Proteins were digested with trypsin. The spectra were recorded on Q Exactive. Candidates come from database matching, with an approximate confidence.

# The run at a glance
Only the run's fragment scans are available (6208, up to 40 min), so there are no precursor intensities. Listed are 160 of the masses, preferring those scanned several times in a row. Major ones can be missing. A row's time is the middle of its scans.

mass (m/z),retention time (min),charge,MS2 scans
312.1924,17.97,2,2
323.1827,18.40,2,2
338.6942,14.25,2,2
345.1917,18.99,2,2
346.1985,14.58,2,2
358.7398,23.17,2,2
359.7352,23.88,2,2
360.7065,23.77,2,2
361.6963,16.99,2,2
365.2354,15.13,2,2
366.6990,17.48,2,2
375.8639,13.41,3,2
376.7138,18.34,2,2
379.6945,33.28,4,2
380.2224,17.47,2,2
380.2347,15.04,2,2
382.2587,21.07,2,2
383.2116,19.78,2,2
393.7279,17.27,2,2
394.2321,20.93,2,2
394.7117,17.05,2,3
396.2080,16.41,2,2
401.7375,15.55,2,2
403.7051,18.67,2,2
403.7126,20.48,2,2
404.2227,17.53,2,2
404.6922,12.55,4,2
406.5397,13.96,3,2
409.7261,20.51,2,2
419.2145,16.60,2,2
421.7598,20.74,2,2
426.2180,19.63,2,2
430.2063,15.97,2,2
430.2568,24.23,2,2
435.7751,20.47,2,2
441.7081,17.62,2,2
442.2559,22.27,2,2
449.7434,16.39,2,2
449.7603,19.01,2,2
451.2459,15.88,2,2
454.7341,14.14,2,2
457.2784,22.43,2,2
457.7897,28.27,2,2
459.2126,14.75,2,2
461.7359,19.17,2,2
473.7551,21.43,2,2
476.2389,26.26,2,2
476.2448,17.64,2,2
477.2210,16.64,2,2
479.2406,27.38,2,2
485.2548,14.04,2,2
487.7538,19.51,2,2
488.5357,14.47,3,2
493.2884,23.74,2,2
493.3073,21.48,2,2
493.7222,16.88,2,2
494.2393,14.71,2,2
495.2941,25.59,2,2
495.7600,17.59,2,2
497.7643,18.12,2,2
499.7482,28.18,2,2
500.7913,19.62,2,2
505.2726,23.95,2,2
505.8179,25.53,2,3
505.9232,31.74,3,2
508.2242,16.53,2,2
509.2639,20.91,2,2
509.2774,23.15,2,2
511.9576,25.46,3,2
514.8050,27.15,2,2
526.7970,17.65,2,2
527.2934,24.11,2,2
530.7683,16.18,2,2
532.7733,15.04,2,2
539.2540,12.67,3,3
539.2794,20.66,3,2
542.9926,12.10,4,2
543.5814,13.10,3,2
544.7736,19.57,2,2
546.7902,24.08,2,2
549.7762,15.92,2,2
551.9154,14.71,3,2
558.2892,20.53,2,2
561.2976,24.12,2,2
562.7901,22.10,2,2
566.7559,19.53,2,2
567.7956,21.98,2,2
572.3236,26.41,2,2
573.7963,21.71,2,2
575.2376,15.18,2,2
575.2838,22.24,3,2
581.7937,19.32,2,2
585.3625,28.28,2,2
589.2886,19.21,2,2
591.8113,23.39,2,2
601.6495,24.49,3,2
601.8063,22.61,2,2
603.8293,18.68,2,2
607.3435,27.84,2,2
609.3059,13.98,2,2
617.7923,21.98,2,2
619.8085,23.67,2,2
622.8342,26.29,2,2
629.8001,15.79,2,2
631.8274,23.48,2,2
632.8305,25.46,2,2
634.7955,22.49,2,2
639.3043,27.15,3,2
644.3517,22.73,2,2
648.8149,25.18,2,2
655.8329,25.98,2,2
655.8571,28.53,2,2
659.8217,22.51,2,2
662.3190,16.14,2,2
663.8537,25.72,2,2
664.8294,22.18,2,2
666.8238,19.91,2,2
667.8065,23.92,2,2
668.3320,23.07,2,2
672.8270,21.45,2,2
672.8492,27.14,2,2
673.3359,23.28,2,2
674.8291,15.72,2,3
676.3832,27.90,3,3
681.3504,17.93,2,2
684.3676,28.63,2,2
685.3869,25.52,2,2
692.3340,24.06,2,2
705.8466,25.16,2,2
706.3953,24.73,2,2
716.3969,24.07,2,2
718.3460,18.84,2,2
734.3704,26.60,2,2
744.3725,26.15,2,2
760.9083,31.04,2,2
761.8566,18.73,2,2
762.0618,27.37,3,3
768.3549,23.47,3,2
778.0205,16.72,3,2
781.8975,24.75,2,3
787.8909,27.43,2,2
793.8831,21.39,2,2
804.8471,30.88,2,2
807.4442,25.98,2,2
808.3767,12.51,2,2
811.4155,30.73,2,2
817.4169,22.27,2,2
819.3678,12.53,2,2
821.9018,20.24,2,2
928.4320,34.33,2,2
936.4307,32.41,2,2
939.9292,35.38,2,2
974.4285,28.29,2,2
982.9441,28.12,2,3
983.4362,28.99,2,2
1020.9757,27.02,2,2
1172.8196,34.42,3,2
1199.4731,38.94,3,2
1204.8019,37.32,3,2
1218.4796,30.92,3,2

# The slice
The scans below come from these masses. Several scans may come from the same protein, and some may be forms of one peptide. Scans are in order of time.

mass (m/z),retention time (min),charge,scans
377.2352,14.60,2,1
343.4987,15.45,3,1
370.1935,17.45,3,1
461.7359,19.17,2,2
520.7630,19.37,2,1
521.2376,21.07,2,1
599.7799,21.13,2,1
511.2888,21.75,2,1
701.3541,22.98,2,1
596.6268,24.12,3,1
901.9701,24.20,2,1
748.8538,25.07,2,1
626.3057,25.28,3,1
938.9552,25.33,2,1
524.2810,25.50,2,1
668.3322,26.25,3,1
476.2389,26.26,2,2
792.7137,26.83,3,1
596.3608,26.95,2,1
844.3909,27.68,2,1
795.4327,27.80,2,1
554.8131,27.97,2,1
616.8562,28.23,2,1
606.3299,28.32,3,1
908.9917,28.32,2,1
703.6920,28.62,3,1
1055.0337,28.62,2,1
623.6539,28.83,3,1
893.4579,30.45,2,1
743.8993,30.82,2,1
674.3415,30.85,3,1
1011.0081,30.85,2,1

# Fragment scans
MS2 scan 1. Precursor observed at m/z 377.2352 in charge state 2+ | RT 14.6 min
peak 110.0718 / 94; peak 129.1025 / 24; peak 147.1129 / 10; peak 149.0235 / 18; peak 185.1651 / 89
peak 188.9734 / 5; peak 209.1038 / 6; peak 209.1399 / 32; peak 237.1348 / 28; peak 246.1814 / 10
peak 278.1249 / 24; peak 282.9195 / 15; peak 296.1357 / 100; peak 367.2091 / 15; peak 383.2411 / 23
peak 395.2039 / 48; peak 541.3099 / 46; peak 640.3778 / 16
Assignment: LVSAHVK, 99%
Peak assignments:
- 110.0718: imm(H)
- 129.1025: y1-H2O
- 147.1129: y1
- 185.1651: a2
- 209.1038: AH internal
- 209.1399: HV-CO internal
- 237.1348: HV internal
- 246.1814: y2
- 278.1249: SAH-H2O internal
- 296.1357: SAH internal
- 383.2411: y3
- 395.2039: VSAH internal
- 541.3099: y5
- 640.3778: y6

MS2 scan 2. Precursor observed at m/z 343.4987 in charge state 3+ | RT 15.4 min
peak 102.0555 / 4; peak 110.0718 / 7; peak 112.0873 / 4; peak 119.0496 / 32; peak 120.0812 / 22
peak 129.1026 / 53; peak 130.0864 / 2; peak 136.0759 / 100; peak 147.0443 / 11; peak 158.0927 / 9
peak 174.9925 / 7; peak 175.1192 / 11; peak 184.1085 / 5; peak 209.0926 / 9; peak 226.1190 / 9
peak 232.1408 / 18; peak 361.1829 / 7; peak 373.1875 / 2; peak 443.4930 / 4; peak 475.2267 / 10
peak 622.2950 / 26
Assignment: YDKFNEGR, 99%
Peak assignments:
- 102.0555: imm(E)
- 112.0873: imm(R-NH3)
- 120.0812: imm(F)
- 136.0759: imm(Y)
- 158.0927: y1-NH3
- 175.1192: y1
- 232.1408: y2
- 361.1829: y3
- 475.2267: y4
- 622.2950: y5

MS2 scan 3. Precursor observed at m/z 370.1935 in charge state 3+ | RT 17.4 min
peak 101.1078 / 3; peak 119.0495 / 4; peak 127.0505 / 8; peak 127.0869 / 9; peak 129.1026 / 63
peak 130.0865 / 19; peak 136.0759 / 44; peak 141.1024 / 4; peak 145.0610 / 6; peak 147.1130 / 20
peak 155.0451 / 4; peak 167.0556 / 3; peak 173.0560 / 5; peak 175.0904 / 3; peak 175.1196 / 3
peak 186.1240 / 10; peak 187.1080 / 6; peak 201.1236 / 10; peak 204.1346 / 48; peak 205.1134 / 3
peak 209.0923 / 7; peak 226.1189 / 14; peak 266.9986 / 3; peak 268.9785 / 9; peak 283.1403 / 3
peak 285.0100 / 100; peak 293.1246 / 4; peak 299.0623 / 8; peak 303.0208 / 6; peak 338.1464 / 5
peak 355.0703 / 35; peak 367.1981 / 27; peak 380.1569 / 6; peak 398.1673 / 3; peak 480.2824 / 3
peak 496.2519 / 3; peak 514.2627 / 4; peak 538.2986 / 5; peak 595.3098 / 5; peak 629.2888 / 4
Assignment: DGNKVDIYGK, 99%
Peak assignments:
- 101.1078: imm(K)
- 129.1026: y1-H2O
- 130.0865: y1-NH3
- 136.0759: imm(Y)
- 145.0610: a2
- 147.1130: y1
- 155.0451: b2-H2O
- 173.0560: b2
- 186.1240: y2-H2O
- 187.1080: y2-NH3
- 204.1346: y2
- 367.1981: y3
- 398.1673: b4-NH3
- 480.2824: y4
- 496.2519: b5-H2O
- 514.2627: b5
- 595.3098: y5
- 629.2888: b6

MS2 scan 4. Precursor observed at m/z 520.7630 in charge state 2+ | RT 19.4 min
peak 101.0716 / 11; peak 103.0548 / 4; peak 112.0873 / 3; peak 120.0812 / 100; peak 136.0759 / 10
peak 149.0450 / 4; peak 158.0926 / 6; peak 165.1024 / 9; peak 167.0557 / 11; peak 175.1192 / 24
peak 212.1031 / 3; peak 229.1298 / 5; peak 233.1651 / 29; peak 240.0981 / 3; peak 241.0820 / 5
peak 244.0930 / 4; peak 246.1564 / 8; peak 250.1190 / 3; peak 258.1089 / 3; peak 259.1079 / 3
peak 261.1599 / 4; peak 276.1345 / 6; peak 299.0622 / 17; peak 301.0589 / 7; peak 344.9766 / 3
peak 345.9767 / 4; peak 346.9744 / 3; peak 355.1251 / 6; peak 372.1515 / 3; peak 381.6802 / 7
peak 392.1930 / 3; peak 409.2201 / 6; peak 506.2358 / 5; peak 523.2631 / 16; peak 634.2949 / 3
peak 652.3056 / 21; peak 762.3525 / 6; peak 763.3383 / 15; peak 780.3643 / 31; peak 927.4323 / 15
Assignment: IFQENYAR, 99%
Peak assignments:
- 101.0716: imm(Q)
- 112.0873: imm(R-NH3)
- 120.0812: imm(F)
- 136.0759: imm(Y)
- 158.0926: y1-NH3
- 175.1192: y1
- 229.1298: y2-NH3
- 233.1651: a2
- 240.0981: QE-H2O internal
- 244.0930: EN internal
- 246.1564: y2
- 258.1089: QE internal
- 261.1599: b2
- 276.1345: FQ internal
- 372.1515: QEN internal
- 381.6802: y6-H2O++
- 392.1930: y3-NH3
- 409.2201: y3
- 506.2358: y4-NH3
- 523.2631: y4
- 634.2949: y5-H2O
- 652.3056: y5
- 762.3525: y6-H2O
- 763.3383: y6-NH3
- 780.3643: y6
- 927.4323: y7

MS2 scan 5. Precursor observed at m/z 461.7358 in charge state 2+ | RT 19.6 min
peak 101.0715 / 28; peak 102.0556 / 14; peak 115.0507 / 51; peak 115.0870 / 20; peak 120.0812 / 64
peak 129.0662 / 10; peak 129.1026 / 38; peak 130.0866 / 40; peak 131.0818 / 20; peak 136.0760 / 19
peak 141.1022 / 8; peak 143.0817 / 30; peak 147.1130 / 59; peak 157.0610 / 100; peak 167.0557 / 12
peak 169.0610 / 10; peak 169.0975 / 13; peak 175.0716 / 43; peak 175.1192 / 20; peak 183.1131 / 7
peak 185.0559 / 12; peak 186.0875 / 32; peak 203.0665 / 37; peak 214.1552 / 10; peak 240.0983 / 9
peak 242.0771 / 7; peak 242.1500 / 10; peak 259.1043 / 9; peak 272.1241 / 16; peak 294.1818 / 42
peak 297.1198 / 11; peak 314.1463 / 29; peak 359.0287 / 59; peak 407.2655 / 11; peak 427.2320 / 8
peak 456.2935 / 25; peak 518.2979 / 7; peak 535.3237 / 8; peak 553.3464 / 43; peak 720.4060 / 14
Assignment: SDGQQLFK, 99%
Peak assignments:
- 101.0715: imm(Q)
- 120.0812: imm(F)
- 129.1026: y1-H2O
- 130.0866: y1-NH3
- 147.1130: y1
- 175.0716: a2
- 185.0559: b2-H2O
- 203.0665: b2
- 242.0771: b3-H2O
- 294.1818: y2
- 314.1463: GQQ internal
- 407.2655: y3
- 427.2320: GQQL internal
- 518.2979: y4-NH3
- 535.3237: y4
- 720.4060: y6

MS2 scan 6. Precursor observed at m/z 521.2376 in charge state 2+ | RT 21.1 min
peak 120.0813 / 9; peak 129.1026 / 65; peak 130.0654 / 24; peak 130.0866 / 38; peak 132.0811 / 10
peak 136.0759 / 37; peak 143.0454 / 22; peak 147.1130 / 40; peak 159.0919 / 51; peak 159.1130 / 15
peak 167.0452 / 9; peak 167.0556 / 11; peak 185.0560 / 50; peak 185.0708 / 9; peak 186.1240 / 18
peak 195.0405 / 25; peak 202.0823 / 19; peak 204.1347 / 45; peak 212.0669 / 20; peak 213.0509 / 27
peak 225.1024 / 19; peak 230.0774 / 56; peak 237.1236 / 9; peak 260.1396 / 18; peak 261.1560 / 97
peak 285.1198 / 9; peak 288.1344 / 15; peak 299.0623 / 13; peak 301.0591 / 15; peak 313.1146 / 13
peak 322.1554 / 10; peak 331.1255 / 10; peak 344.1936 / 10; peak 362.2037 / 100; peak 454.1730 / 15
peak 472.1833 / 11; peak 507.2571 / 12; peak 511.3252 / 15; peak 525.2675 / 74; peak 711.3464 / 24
Assignment: DNTWYTGGK, 99%
Peak assignments:
- 129.1026: y1-H2O
- 130.0866: y1-NH3
- 136.0759: imm(Y)
- 147.1130: y1
- 159.0919: imm(W)
- 186.1240: y2-H2O
- 202.0823: a2
- 204.1347: y2
- 212.0669: b2-H2O
- 213.0509: b2-NH3
- 230.0774: b2
- 260.1396: TW-CO internal
- 261.1560: y3
- 288.1344: TW internal
- 313.1146: b3-H2O
- 331.1255: b3
- 344.1936: y4-H2O
- 362.2037: y4
- 507.2571: y5-H2O
- 525.2675: y5
- 711.3464: y6

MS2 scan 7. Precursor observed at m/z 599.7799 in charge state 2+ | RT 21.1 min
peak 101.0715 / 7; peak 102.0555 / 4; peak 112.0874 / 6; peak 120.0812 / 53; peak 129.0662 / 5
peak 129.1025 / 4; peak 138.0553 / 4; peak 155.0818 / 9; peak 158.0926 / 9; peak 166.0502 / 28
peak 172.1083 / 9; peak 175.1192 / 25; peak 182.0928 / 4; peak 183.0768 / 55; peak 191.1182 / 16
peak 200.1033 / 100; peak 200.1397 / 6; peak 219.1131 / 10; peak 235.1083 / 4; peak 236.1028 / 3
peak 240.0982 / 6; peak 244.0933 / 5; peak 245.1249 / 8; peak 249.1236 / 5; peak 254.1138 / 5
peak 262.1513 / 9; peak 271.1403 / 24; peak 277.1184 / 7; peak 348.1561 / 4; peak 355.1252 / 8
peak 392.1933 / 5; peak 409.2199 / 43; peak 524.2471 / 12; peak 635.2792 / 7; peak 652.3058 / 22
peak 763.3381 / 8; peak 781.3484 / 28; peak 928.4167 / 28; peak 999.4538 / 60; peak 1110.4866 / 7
Assignment: AQAFEQDFSR, 99%
Peak assignments:
- 101.0715: imm(Q)
- 102.0555: imm(E)
- 112.0874: imm(R-NH3)
- 120.0812: imm(F)
- 158.0926: y1-NH3
- 172.1083: a2
- 175.1192: y1
- 182.0928: b2-H2O
- 183.0768: b2-NH3
- 191.1182: AF-CO internal
- 200.1033: b2
- 219.1131: AF internal
- 235.1083: FS internal
- 244.0933: QD internal
- 245.1249: y2-NH3
- 249.1236: FE-CO internal
- 254.1138: b3-NH3
- 262.1513: y2
- 271.1403: b3
- 277.1184: FE internal
- 348.1561: AFE internal
- 392.1933: y3-NH3
- 409.2199: y3
- 524.2471: y4
- 635.2792: y5-NH3
- 652.3058: y5
- 763.3381: y6-H2O
- 781.3484: y6
- 928.4167: y7
- 999.4538: y8
- 1110.4866: y9-NH3

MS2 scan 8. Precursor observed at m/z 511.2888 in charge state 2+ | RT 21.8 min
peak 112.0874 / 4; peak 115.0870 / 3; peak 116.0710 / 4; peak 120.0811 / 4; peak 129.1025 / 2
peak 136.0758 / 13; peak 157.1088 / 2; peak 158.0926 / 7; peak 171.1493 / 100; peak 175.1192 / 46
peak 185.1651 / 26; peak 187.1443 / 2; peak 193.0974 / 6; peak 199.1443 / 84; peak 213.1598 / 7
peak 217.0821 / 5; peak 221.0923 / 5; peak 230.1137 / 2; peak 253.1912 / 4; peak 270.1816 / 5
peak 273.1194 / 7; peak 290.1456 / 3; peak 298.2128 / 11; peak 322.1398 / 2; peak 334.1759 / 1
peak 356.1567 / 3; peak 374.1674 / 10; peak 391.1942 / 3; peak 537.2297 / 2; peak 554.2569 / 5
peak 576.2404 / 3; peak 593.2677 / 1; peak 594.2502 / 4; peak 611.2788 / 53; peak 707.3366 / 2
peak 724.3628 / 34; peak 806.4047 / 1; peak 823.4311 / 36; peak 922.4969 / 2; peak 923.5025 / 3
Assignment: VVVIGYTDR, 99%
Peak assignments:
- 112.0874: imm(R-NH3)
- 136.0758: imm(Y)
- 157.1088: y1-H2O
- 158.0926: y1-NH3
- 171.1493: a2
- 175.1192: y1
- 185.1651: VI-CO internal
- 193.0974: GY-CO internal
- 199.1443: b2
- 213.1598: VI internal
- 217.0821: TD internal
- 221.0923: GY internal
- 270.1816: VIG internal
- 273.1194: y2-NH3
- 290.1456: y2
- 298.2128: b3
- 322.1398: GYT internal
- 334.1759: IGY internal
- 374.1674: y3-NH3
- 391.1942: y3
- 537.2297: y4-NH3
- 554.2569: y4
- 593.2677: y5-H2O
- 594.2502: y5-NH3
- 611.2788: y5
- 707.3366: y6-NH3
- 724.3628: y6
- 806.4047: y7-NH3
- 823.4311: y7
- 922.4969: y8
- 923.5025: y8 isotope

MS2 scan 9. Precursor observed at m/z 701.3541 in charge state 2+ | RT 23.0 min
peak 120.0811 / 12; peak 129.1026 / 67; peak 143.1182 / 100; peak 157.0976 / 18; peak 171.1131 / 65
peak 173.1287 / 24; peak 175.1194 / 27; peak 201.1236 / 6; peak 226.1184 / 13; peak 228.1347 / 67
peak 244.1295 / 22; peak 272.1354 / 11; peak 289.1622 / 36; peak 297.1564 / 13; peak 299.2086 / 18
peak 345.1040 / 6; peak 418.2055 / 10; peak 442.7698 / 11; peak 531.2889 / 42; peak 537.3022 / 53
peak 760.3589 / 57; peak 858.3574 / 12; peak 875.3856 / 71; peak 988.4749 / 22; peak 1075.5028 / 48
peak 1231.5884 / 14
Assignment: AVGVSLN(deam)NDLENR, 98%
Peak assignments:
- 129.1026: VG-CO internal
- 143.1182: a2
- 157.0976: VG internal
- 171.1131: b2
- 173.1287: SL-CO internal
- 175.1194: y1
- 201.1236: SL internal
- 226.1184: GVS-H2O internal
- 228.1347: b3
- 244.1295: GVS internal
- 272.1354: y2-NH3
- 289.1622: y2
- 345.1040: N(deam)ND internal
- 418.2055: y3
- 531.2889: y4
- 760.3589: y6
- 858.3574: y7-NH3
- 875.3856: y7
- 988.4749: y8
- 1075.5028: y9
- 1231.5884: y11

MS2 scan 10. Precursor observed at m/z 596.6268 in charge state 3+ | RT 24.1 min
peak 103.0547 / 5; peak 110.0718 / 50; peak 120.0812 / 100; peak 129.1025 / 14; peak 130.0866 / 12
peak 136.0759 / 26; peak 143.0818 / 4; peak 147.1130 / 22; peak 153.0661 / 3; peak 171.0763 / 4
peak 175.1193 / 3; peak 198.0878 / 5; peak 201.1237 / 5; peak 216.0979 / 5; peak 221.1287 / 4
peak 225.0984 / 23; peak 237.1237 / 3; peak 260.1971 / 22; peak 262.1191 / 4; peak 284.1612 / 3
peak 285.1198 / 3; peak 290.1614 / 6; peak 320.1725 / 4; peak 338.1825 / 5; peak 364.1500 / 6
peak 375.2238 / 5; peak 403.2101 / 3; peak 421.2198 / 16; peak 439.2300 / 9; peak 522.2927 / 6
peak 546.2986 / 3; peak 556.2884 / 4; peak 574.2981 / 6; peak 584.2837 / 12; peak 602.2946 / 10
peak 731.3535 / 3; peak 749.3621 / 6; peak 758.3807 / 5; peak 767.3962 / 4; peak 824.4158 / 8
Assignment: HSLTYFNTGGSTFDIK, 99%
Peak assignments:
- 110.0718: imm(H)
- 120.0812: imm(F)
- 129.1025: y1-H2O
- 130.0866: y1-NH3
- 136.0759: imm(Y)
- 147.1130: y1
- 198.0878: NT-H2O internal
- 201.1237: SL internal
- 216.0979: NT internal
- 225.0984: b2
- 260.1971: y2
- 262.1191: FN internal
- 320.1725: b3-H2O
- 338.1825: b3
- 364.1500: TFD internal
- 375.2238: y3
- 421.2198: b4-H2O
- 439.2300: b4
- 522.2927: y4
- 574.2981: a5
- 584.2837: b5-H2O
- 602.2946: b5
- 731.3535: b6-H2O
- 749.3621: b6
- 767.3962: y7
- 824.4158: y8

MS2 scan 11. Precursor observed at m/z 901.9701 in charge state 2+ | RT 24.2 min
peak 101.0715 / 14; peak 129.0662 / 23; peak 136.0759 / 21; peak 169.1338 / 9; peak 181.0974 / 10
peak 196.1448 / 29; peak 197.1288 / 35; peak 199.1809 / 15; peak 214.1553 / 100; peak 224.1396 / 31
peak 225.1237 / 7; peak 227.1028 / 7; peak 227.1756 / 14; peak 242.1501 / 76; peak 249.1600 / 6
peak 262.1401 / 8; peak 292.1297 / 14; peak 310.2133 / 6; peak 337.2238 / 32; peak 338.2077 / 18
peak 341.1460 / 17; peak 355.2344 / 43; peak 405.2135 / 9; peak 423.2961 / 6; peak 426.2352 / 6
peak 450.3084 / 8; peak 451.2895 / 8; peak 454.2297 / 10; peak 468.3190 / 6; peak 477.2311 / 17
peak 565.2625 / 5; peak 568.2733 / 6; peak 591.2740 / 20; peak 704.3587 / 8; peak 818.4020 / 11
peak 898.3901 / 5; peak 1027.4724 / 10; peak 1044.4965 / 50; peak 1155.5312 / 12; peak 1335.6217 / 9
Assignment: QIIIYQPENLNSQDK, 99%
Peak assignments:
- 101.0715: a1
- 136.0759: imm(Y)
- 199.1809: II-CO internal
- 214.1553: a2
- 224.1396: b2-H2O
- 225.1237: b2-NH3
- 227.1028: PE internal
- 227.1756: II internal
- 242.1501: b2
- 262.1401: y2
- 292.1297: YQ internal
- 337.2238: b3-H2O
- 338.2077: b3-NH3
- 341.1460: PEN internal
- 355.2344: b3
- 405.2135: IYQ internal
- 450.3084: b4-H2O
- 451.2895: b4-NH3
- 454.2297: PENL internal
- 468.3190: b4
- 477.2311: y4
- 568.2733: PENLN internal
- 591.2740: y5
- 704.3587: y6
- 818.4020: y7
- 1027.4724: y9-NH3
- 1044.4965: y9
- 1155.5312: y10-NH3
- 1335.6217: y11

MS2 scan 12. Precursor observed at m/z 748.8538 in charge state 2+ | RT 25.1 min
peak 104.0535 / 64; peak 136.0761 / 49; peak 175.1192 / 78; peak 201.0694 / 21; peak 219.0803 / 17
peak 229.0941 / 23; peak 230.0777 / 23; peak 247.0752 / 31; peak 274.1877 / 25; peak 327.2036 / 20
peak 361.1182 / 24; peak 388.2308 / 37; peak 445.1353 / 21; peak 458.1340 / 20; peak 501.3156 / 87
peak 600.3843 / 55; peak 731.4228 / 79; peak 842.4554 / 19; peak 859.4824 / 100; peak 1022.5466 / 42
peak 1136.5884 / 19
Assignment: MDNNYQMVLNVR, 99%
Peak assignments:
- 104.0535: imm(M)
- 136.0761: imm(Y)
- 175.1192: y1
- 219.0803: a2
- 229.0941: NN internal
- 230.0777: DN internal
- 247.0752: b2
- 274.1877: y2
- 327.2036: VLN internal
- 361.1182: b3
- 388.2308: y3
- 458.1340: b4-NH3
- 501.3156: y4
- 600.3843: y5
- 731.4228: y6
- 842.4554: y7-NH3
- 859.4824: y7
- 1022.5466: y8
- 1136.5884: y9

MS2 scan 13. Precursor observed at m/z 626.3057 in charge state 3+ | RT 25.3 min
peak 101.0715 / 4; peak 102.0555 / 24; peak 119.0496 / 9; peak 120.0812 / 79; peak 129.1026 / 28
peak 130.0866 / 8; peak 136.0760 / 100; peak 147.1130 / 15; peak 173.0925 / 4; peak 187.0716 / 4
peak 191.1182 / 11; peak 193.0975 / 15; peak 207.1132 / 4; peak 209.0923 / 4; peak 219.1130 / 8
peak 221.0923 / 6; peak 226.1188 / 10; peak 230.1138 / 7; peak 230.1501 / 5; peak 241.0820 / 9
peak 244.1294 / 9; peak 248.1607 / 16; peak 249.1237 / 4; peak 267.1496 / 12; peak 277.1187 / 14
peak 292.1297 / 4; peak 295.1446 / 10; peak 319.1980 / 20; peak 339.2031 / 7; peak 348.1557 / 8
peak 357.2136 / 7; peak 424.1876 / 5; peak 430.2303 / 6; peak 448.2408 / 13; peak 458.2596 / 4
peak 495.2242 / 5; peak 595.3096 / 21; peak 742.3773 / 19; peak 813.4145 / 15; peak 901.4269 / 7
Assignment: DKITQEEGYAFFEATK, 99%
Peak assignments:
- 101.0715: imm(Q)
- 102.0555: imm(E)
- 120.0812: imm(F)
- 129.1026: y1-H2O
- 130.0866: y1-NH3
- 136.0760: imm(Y)
- 147.1130: y1
- 173.0925: AT internal
- 187.0716: EG internal
- 191.1182: AF-CO internal
- 193.0975: GY-CO internal
- 219.1130: AF internal
- 221.0923: GY internal
- 226.1188: b2-H2O
- 230.1138: TQ internal
- 230.1501: y2-H2O
- 244.1294: b2
- 248.1607: y2
- 249.1237: FE-CO internal
- 267.1496: FF-CO internal
- 277.1187: FE internal
- 292.1297: GYA internal
- 295.1446: FF internal
- 319.1980: y3
- 339.2031: b3-H2O
- 348.1557: FEA internal
- 357.2136: b3
- 424.1876: FFE internal
- 430.2303: y4-H2O
- 448.2408: y4
- 458.2596: b4
- 495.2242: AFFE internal
- 595.3096: y5
- 742.3773: y6
- 813.4145: y7
- 901.4269: b8

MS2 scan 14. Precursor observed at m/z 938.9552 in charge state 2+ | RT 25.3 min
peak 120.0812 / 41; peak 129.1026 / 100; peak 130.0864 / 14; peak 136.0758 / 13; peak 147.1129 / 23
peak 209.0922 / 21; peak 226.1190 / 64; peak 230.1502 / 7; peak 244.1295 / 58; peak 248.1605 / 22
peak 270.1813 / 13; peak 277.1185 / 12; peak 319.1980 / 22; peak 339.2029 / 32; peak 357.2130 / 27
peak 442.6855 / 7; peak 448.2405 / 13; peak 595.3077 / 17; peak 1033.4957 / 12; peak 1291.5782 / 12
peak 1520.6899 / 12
Same neutral mass as scan 13, at another charge and at about the same time. Recurring here: that scan's b2, b3, y1, y2, y3, y4 and y5.
Assignment: DKITQEEGYAFFEATK, 99%
Peak assignments:
- 120.0812: imm(F)
- 129.1026: y1-H2O
- 130.0864: y1-NH3
- 136.0758: imm(Y)
- 147.1129: y1
- 226.1190: b2-H2O
- 230.1502: y2-H2O
- 244.1295: b2
- 248.1605: y2
- 277.1185: FE internal
- 319.1980: y3
- 339.2029: b3-H2O
- 357.2130: b3
- 448.2405: y4
- 595.3077: y5
- 1033.4957: y9
- 1291.5782: y11
- 1520.6899: y13

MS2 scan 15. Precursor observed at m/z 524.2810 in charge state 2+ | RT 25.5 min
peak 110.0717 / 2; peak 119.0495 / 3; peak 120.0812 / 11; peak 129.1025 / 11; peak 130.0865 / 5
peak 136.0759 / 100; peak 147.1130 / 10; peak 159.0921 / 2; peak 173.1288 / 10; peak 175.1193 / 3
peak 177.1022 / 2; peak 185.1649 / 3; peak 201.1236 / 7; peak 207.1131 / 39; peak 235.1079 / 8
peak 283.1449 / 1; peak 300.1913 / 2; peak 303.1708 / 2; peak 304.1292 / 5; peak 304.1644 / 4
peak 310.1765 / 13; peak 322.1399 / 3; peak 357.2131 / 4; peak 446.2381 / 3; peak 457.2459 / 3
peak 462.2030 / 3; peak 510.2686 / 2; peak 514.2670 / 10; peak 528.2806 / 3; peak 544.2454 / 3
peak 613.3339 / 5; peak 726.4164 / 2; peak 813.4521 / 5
Assignment: AYSLVGFYK, 50%; else AYSIVGFYK, 50%
Mass alone cannot separate the I and L versions.
Peak assignments (top candidate):
- 120.0812: imm(F)
- 129.1025: y1-H2O
- 130.0865: y1-NH3
- 136.0759: imm(Y)
- 147.1130: y1
- 173.1288: SL-CO internal
- 201.1236: SL internal
- 207.1131: a2
- 235.1079: b2
- 300.1913: SLV internal
- 304.1292: b3-H2O
- 304.1644: VGF internal
- 310.1765: y2
- 322.1399: b3
- 357.2131: SLVG internal
- 457.2459: y3
- 514.2670: y4
- 613.3339: y5
- 726.4164: y6
- 813.4521: y7

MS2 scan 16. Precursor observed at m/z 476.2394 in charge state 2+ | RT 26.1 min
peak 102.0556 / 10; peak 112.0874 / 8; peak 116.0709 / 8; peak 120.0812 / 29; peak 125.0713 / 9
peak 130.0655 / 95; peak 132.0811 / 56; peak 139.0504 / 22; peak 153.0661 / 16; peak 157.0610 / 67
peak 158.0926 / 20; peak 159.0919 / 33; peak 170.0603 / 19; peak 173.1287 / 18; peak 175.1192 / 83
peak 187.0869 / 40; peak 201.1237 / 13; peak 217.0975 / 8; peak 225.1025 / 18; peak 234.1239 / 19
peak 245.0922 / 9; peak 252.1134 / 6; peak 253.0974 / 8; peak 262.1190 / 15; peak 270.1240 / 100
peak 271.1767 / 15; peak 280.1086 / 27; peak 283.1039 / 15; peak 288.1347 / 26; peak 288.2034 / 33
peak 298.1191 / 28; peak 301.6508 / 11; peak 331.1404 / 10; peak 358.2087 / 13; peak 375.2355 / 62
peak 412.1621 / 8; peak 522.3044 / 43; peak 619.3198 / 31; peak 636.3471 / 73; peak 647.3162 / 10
Assignment: EWNFSLR, 99%
Peak assignments:
- 102.0556: a1
- 112.0874: imm(R-NH3)
- 120.0812: imm(F)
- 158.0926: y1-NH3
- 159.0919: imm(W)
- 173.1287: SL-CO internal
- 175.1192: y1
- 201.1237: SL internal
- 234.1239: NF-CO internal
- 262.1190: NF internal
- 271.1767: y2-NH3
- 288.1347: a2
- 288.2034: y2
- 298.1191: b2-H2O
- 358.2087: y3-NH3
- 375.2355: y3
- 412.1621: b3-H2O
- 522.3044: y4
- 619.3198: y5-NH3
- 636.3471: y5

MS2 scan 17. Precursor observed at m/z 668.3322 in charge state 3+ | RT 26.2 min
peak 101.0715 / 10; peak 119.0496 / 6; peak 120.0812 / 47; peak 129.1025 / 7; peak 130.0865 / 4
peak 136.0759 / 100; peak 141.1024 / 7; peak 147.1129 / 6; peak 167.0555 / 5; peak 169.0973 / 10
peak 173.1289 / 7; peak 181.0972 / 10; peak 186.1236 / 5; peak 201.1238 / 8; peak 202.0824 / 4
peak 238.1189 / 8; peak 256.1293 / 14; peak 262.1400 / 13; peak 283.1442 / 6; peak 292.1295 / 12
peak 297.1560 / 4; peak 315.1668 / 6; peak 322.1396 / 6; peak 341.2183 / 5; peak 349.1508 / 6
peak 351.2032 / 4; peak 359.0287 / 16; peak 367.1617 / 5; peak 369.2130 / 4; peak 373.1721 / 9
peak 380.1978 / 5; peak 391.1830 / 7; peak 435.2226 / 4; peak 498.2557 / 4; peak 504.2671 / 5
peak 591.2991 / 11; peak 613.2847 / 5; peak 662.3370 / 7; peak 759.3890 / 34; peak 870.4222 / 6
Assignment: LSNVTGYAFYQPASIEDK, 99%
Peak assignments:
- 101.0715: imm(Q)
- 120.0812: imm(F)
- 129.1025: y1-H2O
- 130.0865: y1-NH3
- 136.0759: imm(Y)
- 141.1024: PA-CO internal
- 147.1129: y1
- 169.0973: PA internal
- 173.1289: a2
- 201.1238: b2
- 202.0824: SN internal
- 238.1189: PAS-H2O internal
- 256.1293: PAS internal
- 262.1400: y2
- 292.1295: YQ internal
- 297.1560: b3-H2O
- 315.1668: b3
- 322.1396: TGY internal
- 369.2130: PASI internal
- 373.1721: y3-H2O
- 380.1978: y7++
- 391.1830: y3
- 435.2226: y8-H2O++
- 498.2557: b5-NH3
- 504.2671: y4
- 591.2991: y5
- 613.2847: PASIED internal
- 662.3370: y6
- 759.3890: y7
- 870.4222: y8-NH3

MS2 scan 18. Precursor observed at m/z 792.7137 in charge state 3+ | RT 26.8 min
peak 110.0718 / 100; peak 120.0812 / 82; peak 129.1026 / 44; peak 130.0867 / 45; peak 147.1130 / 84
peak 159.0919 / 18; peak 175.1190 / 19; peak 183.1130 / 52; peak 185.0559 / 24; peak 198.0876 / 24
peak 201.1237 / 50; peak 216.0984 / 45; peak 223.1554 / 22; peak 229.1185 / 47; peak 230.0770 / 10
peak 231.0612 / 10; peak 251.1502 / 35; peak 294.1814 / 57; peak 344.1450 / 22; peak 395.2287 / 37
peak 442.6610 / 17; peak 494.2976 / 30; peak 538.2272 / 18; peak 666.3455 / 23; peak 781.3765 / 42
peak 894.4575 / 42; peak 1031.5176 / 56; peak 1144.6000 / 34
Assignment: LDDNTNTDETILHIDGDVTFK, 99%
Peak assignments:
- 110.0718: imm(H)
- 120.0812: imm(F)
- 129.1026: y1-H2O
- 130.0867: y1-NH3
- 147.1130: y1
- 198.0876: NT-H2O internal
- 201.1237: a2
- 216.0984: NT internal
- 223.1554: LH-CO internal
- 229.1185: b2
- 230.0770: DN internal
- 231.0612: DD internal
- 251.1502: LH internal
- 294.1814: y2
- 344.1450: b3
- 395.2287: y3
- 494.2976: y4
- 666.3455: y6
- 781.3765: y7
- 894.4575: y8
- 1031.5176: y9
- 1144.6000: y10

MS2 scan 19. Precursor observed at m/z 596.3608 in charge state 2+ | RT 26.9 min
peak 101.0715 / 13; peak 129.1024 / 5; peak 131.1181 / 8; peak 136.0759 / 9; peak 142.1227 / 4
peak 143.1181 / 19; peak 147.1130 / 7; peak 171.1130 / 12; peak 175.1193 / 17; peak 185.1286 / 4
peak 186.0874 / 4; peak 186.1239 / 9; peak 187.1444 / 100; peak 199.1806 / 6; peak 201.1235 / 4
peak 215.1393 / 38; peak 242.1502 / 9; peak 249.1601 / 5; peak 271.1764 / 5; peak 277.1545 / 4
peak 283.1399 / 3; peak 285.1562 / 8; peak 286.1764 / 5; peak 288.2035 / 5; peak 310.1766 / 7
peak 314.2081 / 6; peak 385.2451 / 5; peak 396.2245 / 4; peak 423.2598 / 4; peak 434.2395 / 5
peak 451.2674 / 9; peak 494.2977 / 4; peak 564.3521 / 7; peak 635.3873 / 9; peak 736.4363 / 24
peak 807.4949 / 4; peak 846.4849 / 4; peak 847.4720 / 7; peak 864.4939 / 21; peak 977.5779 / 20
Assignment: TLLQTAIYLR, 99%
Peak assignments:
- 101.0715: imm(Q)
- 136.0759: imm(Y)
- 175.1193: y1
- 185.1286: AI internal
- 187.1444: a2
- 215.1393: b2
- 242.1502: LQ internal
- 249.1601: IY-CO internal
- 271.1764: y2-NH3
- 277.1545: IY internal
- 286.1764: TAI internal
- 288.2035: y2
- 434.2395: y3-NH3
- 451.2674: y3
- 564.3521: y4
- 635.3873: y5
- 736.4363: y6
- 846.4849: y7-H2O
- 847.4720: y7-NH3
- 864.4939: y7
- 977.5779: y8

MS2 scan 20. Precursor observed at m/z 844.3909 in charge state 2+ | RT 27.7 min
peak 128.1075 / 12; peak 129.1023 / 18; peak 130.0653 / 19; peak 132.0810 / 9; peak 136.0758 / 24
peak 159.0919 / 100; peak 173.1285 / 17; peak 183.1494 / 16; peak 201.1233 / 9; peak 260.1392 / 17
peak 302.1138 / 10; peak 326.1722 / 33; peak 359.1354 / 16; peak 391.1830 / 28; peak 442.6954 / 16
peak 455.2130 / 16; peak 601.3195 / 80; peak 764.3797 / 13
Assignment: VTWDGMAYYPIDEK, 90%
Peak assignments:
- 129.1023: y1-H2O
- 136.0758: imm(Y)
- 159.0919: imm(W)
- 173.1285: a2
- 201.1233: b2
- 302.1138: WD internal
- 326.1722: PID internal
- 359.1354: WDG internal
- 391.1830: y3
- 455.2130: y7-H2O++
- 601.3195: y5
- 764.3797: y6

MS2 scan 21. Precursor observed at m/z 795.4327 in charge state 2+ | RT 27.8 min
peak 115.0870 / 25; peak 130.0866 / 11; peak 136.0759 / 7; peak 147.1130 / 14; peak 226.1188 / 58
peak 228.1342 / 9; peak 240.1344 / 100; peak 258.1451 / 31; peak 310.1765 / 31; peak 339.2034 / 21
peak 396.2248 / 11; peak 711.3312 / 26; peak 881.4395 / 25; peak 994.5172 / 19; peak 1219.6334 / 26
Assignment: GSLLPQLGLGASADYK, 90%
Peak assignments:
- 130.0866: y1-NH3
- 136.0759: imm(Y)
- 147.1130: y1
- 226.1188: PQ internal
- 228.1342: GLG internal
- 240.1344: b3-H2O
- 258.1451: b3
- 310.1765: y2
- 339.2034: LPQ internal
- 396.2248: PQLG internal
- 711.3312: y7
- 881.4395: y9
- 994.5172: y10
- 1219.6334: y12

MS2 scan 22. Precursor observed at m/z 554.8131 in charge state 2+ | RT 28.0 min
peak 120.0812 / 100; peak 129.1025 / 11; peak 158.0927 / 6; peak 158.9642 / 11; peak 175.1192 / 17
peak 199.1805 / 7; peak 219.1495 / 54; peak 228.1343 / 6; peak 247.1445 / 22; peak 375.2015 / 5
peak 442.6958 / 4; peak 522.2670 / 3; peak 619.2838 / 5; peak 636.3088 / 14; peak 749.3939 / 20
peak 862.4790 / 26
Assignment: FVILNFAER, 99%
Peak assignments:
- 120.0812: imm(F)
- 158.0927: y1-NH3
- 175.1192: y1
- 219.1495: a2
- 228.1343: LN internal
- 247.1445: b2
- 375.2015: y3
- 522.2670: y4
- 619.2838: y5-NH3
- 636.3088: y5
- 749.3939: y6
- 862.4790: y7

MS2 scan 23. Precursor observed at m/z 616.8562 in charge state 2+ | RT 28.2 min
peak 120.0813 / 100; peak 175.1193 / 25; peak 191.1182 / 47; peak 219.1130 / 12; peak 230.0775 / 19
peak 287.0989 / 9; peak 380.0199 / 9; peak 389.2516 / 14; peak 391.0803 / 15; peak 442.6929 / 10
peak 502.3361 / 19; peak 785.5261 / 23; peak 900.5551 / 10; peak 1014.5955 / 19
Assignment: AFNDGLIILTR, 99%
Peak assignments:
- 120.0813: imm(F)
- 175.1193: y1
- 191.1182: a2
- 219.1130: b2
- 230.0775: ND internal
- 287.0989: NDG internal
- 389.2516: y3
- 502.3361: y4
- 785.5261: y7
- 900.5551: y8
- 1014.5955: y9

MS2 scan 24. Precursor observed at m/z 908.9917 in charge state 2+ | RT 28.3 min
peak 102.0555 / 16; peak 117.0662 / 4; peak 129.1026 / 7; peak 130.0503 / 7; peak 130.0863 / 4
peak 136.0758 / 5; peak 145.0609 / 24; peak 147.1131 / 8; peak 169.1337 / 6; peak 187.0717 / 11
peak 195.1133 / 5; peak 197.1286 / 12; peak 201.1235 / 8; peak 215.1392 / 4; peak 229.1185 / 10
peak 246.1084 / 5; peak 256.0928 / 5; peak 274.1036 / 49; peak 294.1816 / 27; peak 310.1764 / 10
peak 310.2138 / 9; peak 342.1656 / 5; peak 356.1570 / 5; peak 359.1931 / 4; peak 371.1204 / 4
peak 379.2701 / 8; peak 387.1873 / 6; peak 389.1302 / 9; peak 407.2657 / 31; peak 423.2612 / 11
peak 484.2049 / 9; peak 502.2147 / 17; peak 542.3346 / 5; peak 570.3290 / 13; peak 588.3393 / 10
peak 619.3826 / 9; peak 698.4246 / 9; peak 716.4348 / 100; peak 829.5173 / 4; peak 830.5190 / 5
Assignment: SGEIDITNSAIPPVLYK, 99%
Peak assignments:
- 102.0555: imm(E)
- 117.0662: a2
- 129.1026: y1-H2O
- 130.0863: y1-NH3
- 136.0758: imm(Y)
- 145.0609: b2
- 147.1131: y1
- 169.1337: PV-CO internal
- 187.0717: GE internal
- 195.1133: PP internal
- 197.1286: PV internal
- 201.1235: ID-CO internal
- 215.1392: IT internal
- 229.1185: ID internal
- 246.1084: a3
- 256.0928: b3-H2O
- 274.1036: b3
- 294.1816: PPV internal
- 310.1764: y2
- 310.2138: PVL internal
- 359.1931: a4
- 387.1873: b4
- 407.2657: IPPV internal
- 423.2612: y3
- 484.2049: b5-H2O
- 502.2147: b5
- 570.3290: PPVLY internal
- 619.3826: y5
- 716.4348: y6
- 829.5173: y7
- 830.5190: y7 isotope

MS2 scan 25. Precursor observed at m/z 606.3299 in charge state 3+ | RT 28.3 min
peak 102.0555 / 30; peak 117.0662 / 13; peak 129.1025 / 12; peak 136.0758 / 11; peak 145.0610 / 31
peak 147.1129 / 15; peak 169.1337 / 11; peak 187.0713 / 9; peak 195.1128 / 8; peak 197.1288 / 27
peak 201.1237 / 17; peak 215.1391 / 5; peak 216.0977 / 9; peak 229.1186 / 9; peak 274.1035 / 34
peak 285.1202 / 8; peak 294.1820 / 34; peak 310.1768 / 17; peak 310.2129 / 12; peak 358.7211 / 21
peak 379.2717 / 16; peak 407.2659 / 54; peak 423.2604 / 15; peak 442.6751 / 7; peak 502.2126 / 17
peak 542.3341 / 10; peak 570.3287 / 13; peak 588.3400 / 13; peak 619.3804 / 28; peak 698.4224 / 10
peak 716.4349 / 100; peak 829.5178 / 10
Same neutral mass as scan 24, in a different charge state and at about the same time. Recurring here: that scan's b3, b5, y1, y2, y3, y5, y6 and y7.
Assignment: SGEIDITNSAIPPVLYK, 99%
Peak assignments:
- 102.0555: imm(E)
- 117.0662: a2
- 129.1025: y1-H2O
- 136.0758: imm(Y)
- 145.0610: b2
- 147.1129: y1
- 169.1337: PV-CO internal
- 187.0713: GE internal
- 195.1128: PP internal
- 197.1288: PV internal
- 201.1237: ID-CO internal
- 215.1391: IT internal
- 216.0977: TN internal
- 229.1186: ID internal
- 274.1035: b3
- 294.1820: PPV internal
- 310.1768: y2
- 310.2129: PVL internal
- 358.7211: y6++
- 407.2659: IPPV internal
- 423.2604: y3
- 502.2126: b5
- 570.3287: PPVLY internal
- 619.3804: y5
- 716.4349: y6
- 829.5178: y7

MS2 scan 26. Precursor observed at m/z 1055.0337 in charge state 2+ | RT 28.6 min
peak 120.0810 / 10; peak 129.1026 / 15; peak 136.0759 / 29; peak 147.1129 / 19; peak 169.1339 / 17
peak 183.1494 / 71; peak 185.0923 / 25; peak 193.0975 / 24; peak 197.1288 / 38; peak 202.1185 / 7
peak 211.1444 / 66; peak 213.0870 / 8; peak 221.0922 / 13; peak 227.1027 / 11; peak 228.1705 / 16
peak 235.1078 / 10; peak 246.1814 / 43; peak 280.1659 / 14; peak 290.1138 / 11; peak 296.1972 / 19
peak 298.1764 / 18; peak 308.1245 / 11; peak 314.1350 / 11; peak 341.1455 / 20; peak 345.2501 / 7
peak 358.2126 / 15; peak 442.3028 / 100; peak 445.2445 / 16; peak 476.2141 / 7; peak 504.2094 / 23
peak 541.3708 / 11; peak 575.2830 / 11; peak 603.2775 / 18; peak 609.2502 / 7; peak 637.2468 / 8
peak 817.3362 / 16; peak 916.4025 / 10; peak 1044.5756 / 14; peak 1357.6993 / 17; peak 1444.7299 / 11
Assignment: GYSPLFSPDTPENYVPVVK, 99%
Peak assignments:
- 120.0810: imm(F)
- 129.1026: y1-H2O
- 136.0759: imm(Y)
- 147.1129: y1
- 193.0975: a2
- 221.0922: b2
- 228.1705: y2-H2O
- 246.1814: y2
- 280.1659: SPL-H2O internal
- 290.1138: b3-H2O
- 296.1972: VPV internal
- 298.1764: SPL internal
- 308.1245: b3
- 314.1350: PDT internal
- 341.1455: PEN internal
- 345.2501: y3
- 358.2126: PLF internal
- 442.3028: y4
- 445.2445: SPLF internal
- 504.2094: PENY internal
- 541.3708: y5
- 603.2775: PENYV internal
- 1044.5756: y9
- 1357.6993: y12
- 1444.7299: y13

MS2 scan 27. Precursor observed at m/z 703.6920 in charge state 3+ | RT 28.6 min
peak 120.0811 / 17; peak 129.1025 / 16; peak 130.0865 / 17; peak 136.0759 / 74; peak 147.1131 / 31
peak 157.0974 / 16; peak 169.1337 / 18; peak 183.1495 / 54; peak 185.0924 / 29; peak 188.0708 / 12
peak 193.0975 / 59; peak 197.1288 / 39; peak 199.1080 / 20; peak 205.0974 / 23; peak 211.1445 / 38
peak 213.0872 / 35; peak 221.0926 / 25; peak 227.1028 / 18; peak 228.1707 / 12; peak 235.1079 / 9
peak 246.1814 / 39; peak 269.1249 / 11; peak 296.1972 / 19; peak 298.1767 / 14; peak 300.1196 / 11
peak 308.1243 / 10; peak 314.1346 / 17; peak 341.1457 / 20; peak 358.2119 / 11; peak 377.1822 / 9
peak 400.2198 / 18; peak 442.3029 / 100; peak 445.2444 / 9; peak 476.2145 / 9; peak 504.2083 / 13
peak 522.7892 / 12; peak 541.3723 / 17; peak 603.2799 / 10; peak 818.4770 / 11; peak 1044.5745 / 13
The same neutral mass as scan 26, at another charge and at about the same time. The peaks in common include that scan's b2, b3, y1, y2, y4, y5 and y9.
Assignment: GYSPLFSPDTPENYVPVVK, 90%
Peak assignments:
- 120.0811: imm(F)
- 129.1025: y1-H2O
- 130.0865: y1-NH3
- 136.0759: imm(Y)
- 147.1131: y1
- 157.0974: SP-CO internal
- 169.1337: VP-CO internal
- 183.1495: PL-CO internal
- 185.0924: SP internal
- 193.0975: a2
- 197.1288: VP internal
- 199.1080: TP internal
- 211.1445: PL internal
- 213.0872: PD internal
- 221.0926: b2
- 227.1028: PE internal
- 228.1707: y2-H2O
- 235.1079: FS internal
- 246.1814: y2
- 296.1972: VPV internal
- 298.1767: SPL internal
- 300.1196: SPD internal
- 308.1243: b3
- 314.1346: PDT internal
- 341.1457: PEN internal
- 358.2119: PLF internal
- 377.1822: NYV internal
- 442.3029: y4
- 445.2444: SPLF internal
- 504.2083: PENY internal
- 522.7892: y9++
- 541.3723: y5
- 603.2799: PENYV internal
- 818.4770: y7
- 1044.5745: y9

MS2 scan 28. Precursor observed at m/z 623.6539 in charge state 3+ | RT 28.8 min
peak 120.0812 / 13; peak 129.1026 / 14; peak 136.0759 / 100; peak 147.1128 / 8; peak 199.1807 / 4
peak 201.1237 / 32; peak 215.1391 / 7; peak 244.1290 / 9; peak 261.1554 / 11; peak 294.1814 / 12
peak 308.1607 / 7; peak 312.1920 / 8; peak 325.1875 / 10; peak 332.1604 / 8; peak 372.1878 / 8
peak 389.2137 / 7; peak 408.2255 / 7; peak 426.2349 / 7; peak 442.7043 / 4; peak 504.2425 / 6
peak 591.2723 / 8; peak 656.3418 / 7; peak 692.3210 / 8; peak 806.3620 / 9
Assignment: NPLTFTLLYNTSDQNK, 99%
Peak assignments:
- 120.0812: imm(F)
- 129.1026: y1-H2O
- 136.0759: imm(Y)
- 147.1128: y1
- 215.1391: LT internal
- 244.1290: y2-NH3
- 261.1554: y2
- 294.1814: PLT-H2O internal
- 308.1607: b3-NH3
- 312.1920: PLT internal
- 325.1875: b3
- 372.1878: y3-NH3
- 389.2137: y3
- 408.2255: b4-H2O
- 426.2349: b4
- 504.2425: y4
- 591.2723: y5
- 656.3418: b6-H2O
- 692.3210: y6
- 806.3620: y7

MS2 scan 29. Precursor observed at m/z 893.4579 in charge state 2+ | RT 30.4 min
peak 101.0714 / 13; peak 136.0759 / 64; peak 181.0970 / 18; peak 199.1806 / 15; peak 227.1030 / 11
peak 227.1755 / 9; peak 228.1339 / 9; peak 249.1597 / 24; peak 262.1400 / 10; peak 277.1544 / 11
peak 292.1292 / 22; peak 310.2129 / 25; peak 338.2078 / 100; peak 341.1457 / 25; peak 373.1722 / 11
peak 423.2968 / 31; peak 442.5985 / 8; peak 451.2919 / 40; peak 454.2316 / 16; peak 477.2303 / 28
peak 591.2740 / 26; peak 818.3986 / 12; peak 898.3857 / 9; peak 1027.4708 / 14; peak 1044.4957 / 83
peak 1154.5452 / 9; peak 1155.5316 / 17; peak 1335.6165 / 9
Against scan 11, this peptide measures about 17.02 Da lighter. Shared peaks include scan 11's y2, y4, y5, y7, y9 and y11. Shifted by that mass: scan 11's b3 to 338.2078, b4 to 451.2919.
Assignment: (pyro)-QIIIYQPENLNSQDK, 99%
Peak assignments:
- 101.0714: imm(Q)
- 136.0759: imm(Y)
- 199.1806: II-CO internal
- 227.1030: PE internal
- 227.1755: II internal
- 228.1339: NL internal
- 249.1597: IY-CO internal
- 262.1400: y2
- 277.1544: IY internal
- 292.1292: YQ internal
- 310.2129: a3
- 338.2078: b3
- 341.1457: PEN internal
- 373.1722: y3-NH3
- 423.2968: a4
- 451.2919: b4
- 454.2316: PENL internal
- 477.2303: y4
- 591.2740: y5
- 818.3986: y7
- 1027.4708: y9-NH3
- 1044.4957: y9
- 1154.5452: y10-H2O
- 1155.5316: y10-NH3
- 1335.6165: y11

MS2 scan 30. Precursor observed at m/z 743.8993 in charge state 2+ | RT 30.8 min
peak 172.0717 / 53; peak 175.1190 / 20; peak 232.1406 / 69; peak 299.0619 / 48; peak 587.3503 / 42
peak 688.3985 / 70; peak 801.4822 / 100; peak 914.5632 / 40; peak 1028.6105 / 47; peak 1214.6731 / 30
Assignment: GNTGENLLTLLEGR, 99%
Peak assignments:
- 172.0717: b2
- 175.1190: y1
- 232.1406: y2
- 587.3503: y5
- 688.3985: y6
- 801.4822: y7
- 914.5632: y8
- 1028.6105: y9
- 1214.6731: y11

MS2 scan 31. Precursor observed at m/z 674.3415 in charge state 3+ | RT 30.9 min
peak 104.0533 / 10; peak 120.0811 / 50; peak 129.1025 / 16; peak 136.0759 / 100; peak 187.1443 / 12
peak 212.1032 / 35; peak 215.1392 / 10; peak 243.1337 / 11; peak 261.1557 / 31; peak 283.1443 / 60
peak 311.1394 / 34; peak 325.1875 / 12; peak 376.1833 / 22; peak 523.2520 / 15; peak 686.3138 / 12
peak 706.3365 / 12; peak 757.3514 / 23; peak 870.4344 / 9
Assignment: YFVTPNINTTIAYFDGGK, 90%
Peak assignments:
- 120.0811: imm(F)
- 129.1025: y1-H2O
- 136.0759: imm(Y)
- 187.1443: TI-CO internal
- 212.1032: PN internal
- 215.1392: TI internal
- 261.1557: y3
- 283.1443: a2
- 311.1394: b2
- 325.1875: PNI internal
- 376.1833: y4
- 523.2520: y5
- 686.3138: y6
- 757.3514: y7
- 870.4344: y8

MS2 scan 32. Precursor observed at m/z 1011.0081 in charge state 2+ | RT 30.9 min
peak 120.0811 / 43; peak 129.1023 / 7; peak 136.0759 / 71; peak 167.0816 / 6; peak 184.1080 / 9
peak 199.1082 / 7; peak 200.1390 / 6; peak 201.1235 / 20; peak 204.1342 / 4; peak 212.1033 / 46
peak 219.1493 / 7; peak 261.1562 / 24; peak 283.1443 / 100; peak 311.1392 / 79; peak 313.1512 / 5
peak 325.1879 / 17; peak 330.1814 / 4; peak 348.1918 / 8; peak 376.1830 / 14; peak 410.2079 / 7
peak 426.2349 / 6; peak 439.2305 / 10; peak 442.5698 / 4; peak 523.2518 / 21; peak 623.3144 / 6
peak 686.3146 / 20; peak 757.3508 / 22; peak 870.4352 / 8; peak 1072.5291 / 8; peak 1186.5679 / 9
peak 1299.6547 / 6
The same neutral mass as scan 31, at another charge and at about the same time. The peaks in common include scan 31's b2, y3, y4, y5, y6, y7 and y8.
Assignment: YFVTPNINTTIAYFDGGK, 99%
Peak assignments:
- 120.0811: imm(F)
- 129.1023: y1-H2O
- 136.0759: imm(Y)
- 184.1080: PN-CO internal
- 199.1082: TP internal
- 201.1235: VT internal
- 204.1342: y2
- 212.1033: PN internal
- 261.1562: y3
- 283.1443: a2
- 311.1392: b2
- 313.1512: TPN internal
- 325.1879: PNI internal
- 330.1814: FVT-H2O internal
- 348.1918: FVT internal
- 376.1830: y4
- 410.2079: b3
- 426.2349: TPNI internal
- 439.2305: PNIN internal
- 523.2518: y5
- 686.3146: y6
- 757.3508: y7
- 870.4352: y8
- 1072.5291: y10
- 1186.5679: y11
- 1299.6547: y12

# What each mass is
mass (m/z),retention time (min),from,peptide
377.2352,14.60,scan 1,LVSAHVK
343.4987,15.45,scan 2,YDKFNEGR
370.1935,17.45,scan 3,DGNKVDIYGK
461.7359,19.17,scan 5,SDGQQLFK
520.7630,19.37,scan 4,IFQENYAR
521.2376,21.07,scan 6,DNTWYTGGK
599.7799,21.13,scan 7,AQAFEQDFSR
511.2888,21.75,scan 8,VVVIGYTDR
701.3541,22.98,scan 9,AVGVSLN(deam)NDLENR
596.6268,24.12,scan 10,HSLTYFNTGGSTFDIK
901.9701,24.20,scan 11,QIIIYQPENLNSQDK
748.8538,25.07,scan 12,MDNNYQMVLNVR
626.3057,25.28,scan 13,DKITQEEGYAFFEATK
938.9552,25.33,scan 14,DKITQEEGYAFFEATK
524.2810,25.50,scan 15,AYSLVGFYK (I or L uncertain)
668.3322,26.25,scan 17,LSNVTGYAFYQPASIEDK
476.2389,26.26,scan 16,EWNFSLR
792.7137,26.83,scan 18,LDDNTNTDETILHIDGDVTFK
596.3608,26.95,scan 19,TLLQTAIYLR
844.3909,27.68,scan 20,VTWDGMAYYPIDEK
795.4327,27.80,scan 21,GSLLPQLGLGASADYK
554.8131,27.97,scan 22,FVILNFAER
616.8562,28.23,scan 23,AFNDGLIILTR
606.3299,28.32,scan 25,SGEIDITNSAIPPVLYK
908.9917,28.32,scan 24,SGEIDITNSAIPPVLYK
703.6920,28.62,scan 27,GYSPLFSPDTPENYVPVVK
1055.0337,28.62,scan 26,GYSPLFSPDTPENYVPVVK
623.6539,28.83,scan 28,NPLTFTLLYNTSDQNK
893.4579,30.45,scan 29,(pyro)-QIIIYQPENLNSQDK
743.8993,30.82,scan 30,GNTGENLLTLLEGR
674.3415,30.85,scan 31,YFVTPNINTTIAYFDGGK
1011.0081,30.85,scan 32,YFVTPNINTTIAYFDGGK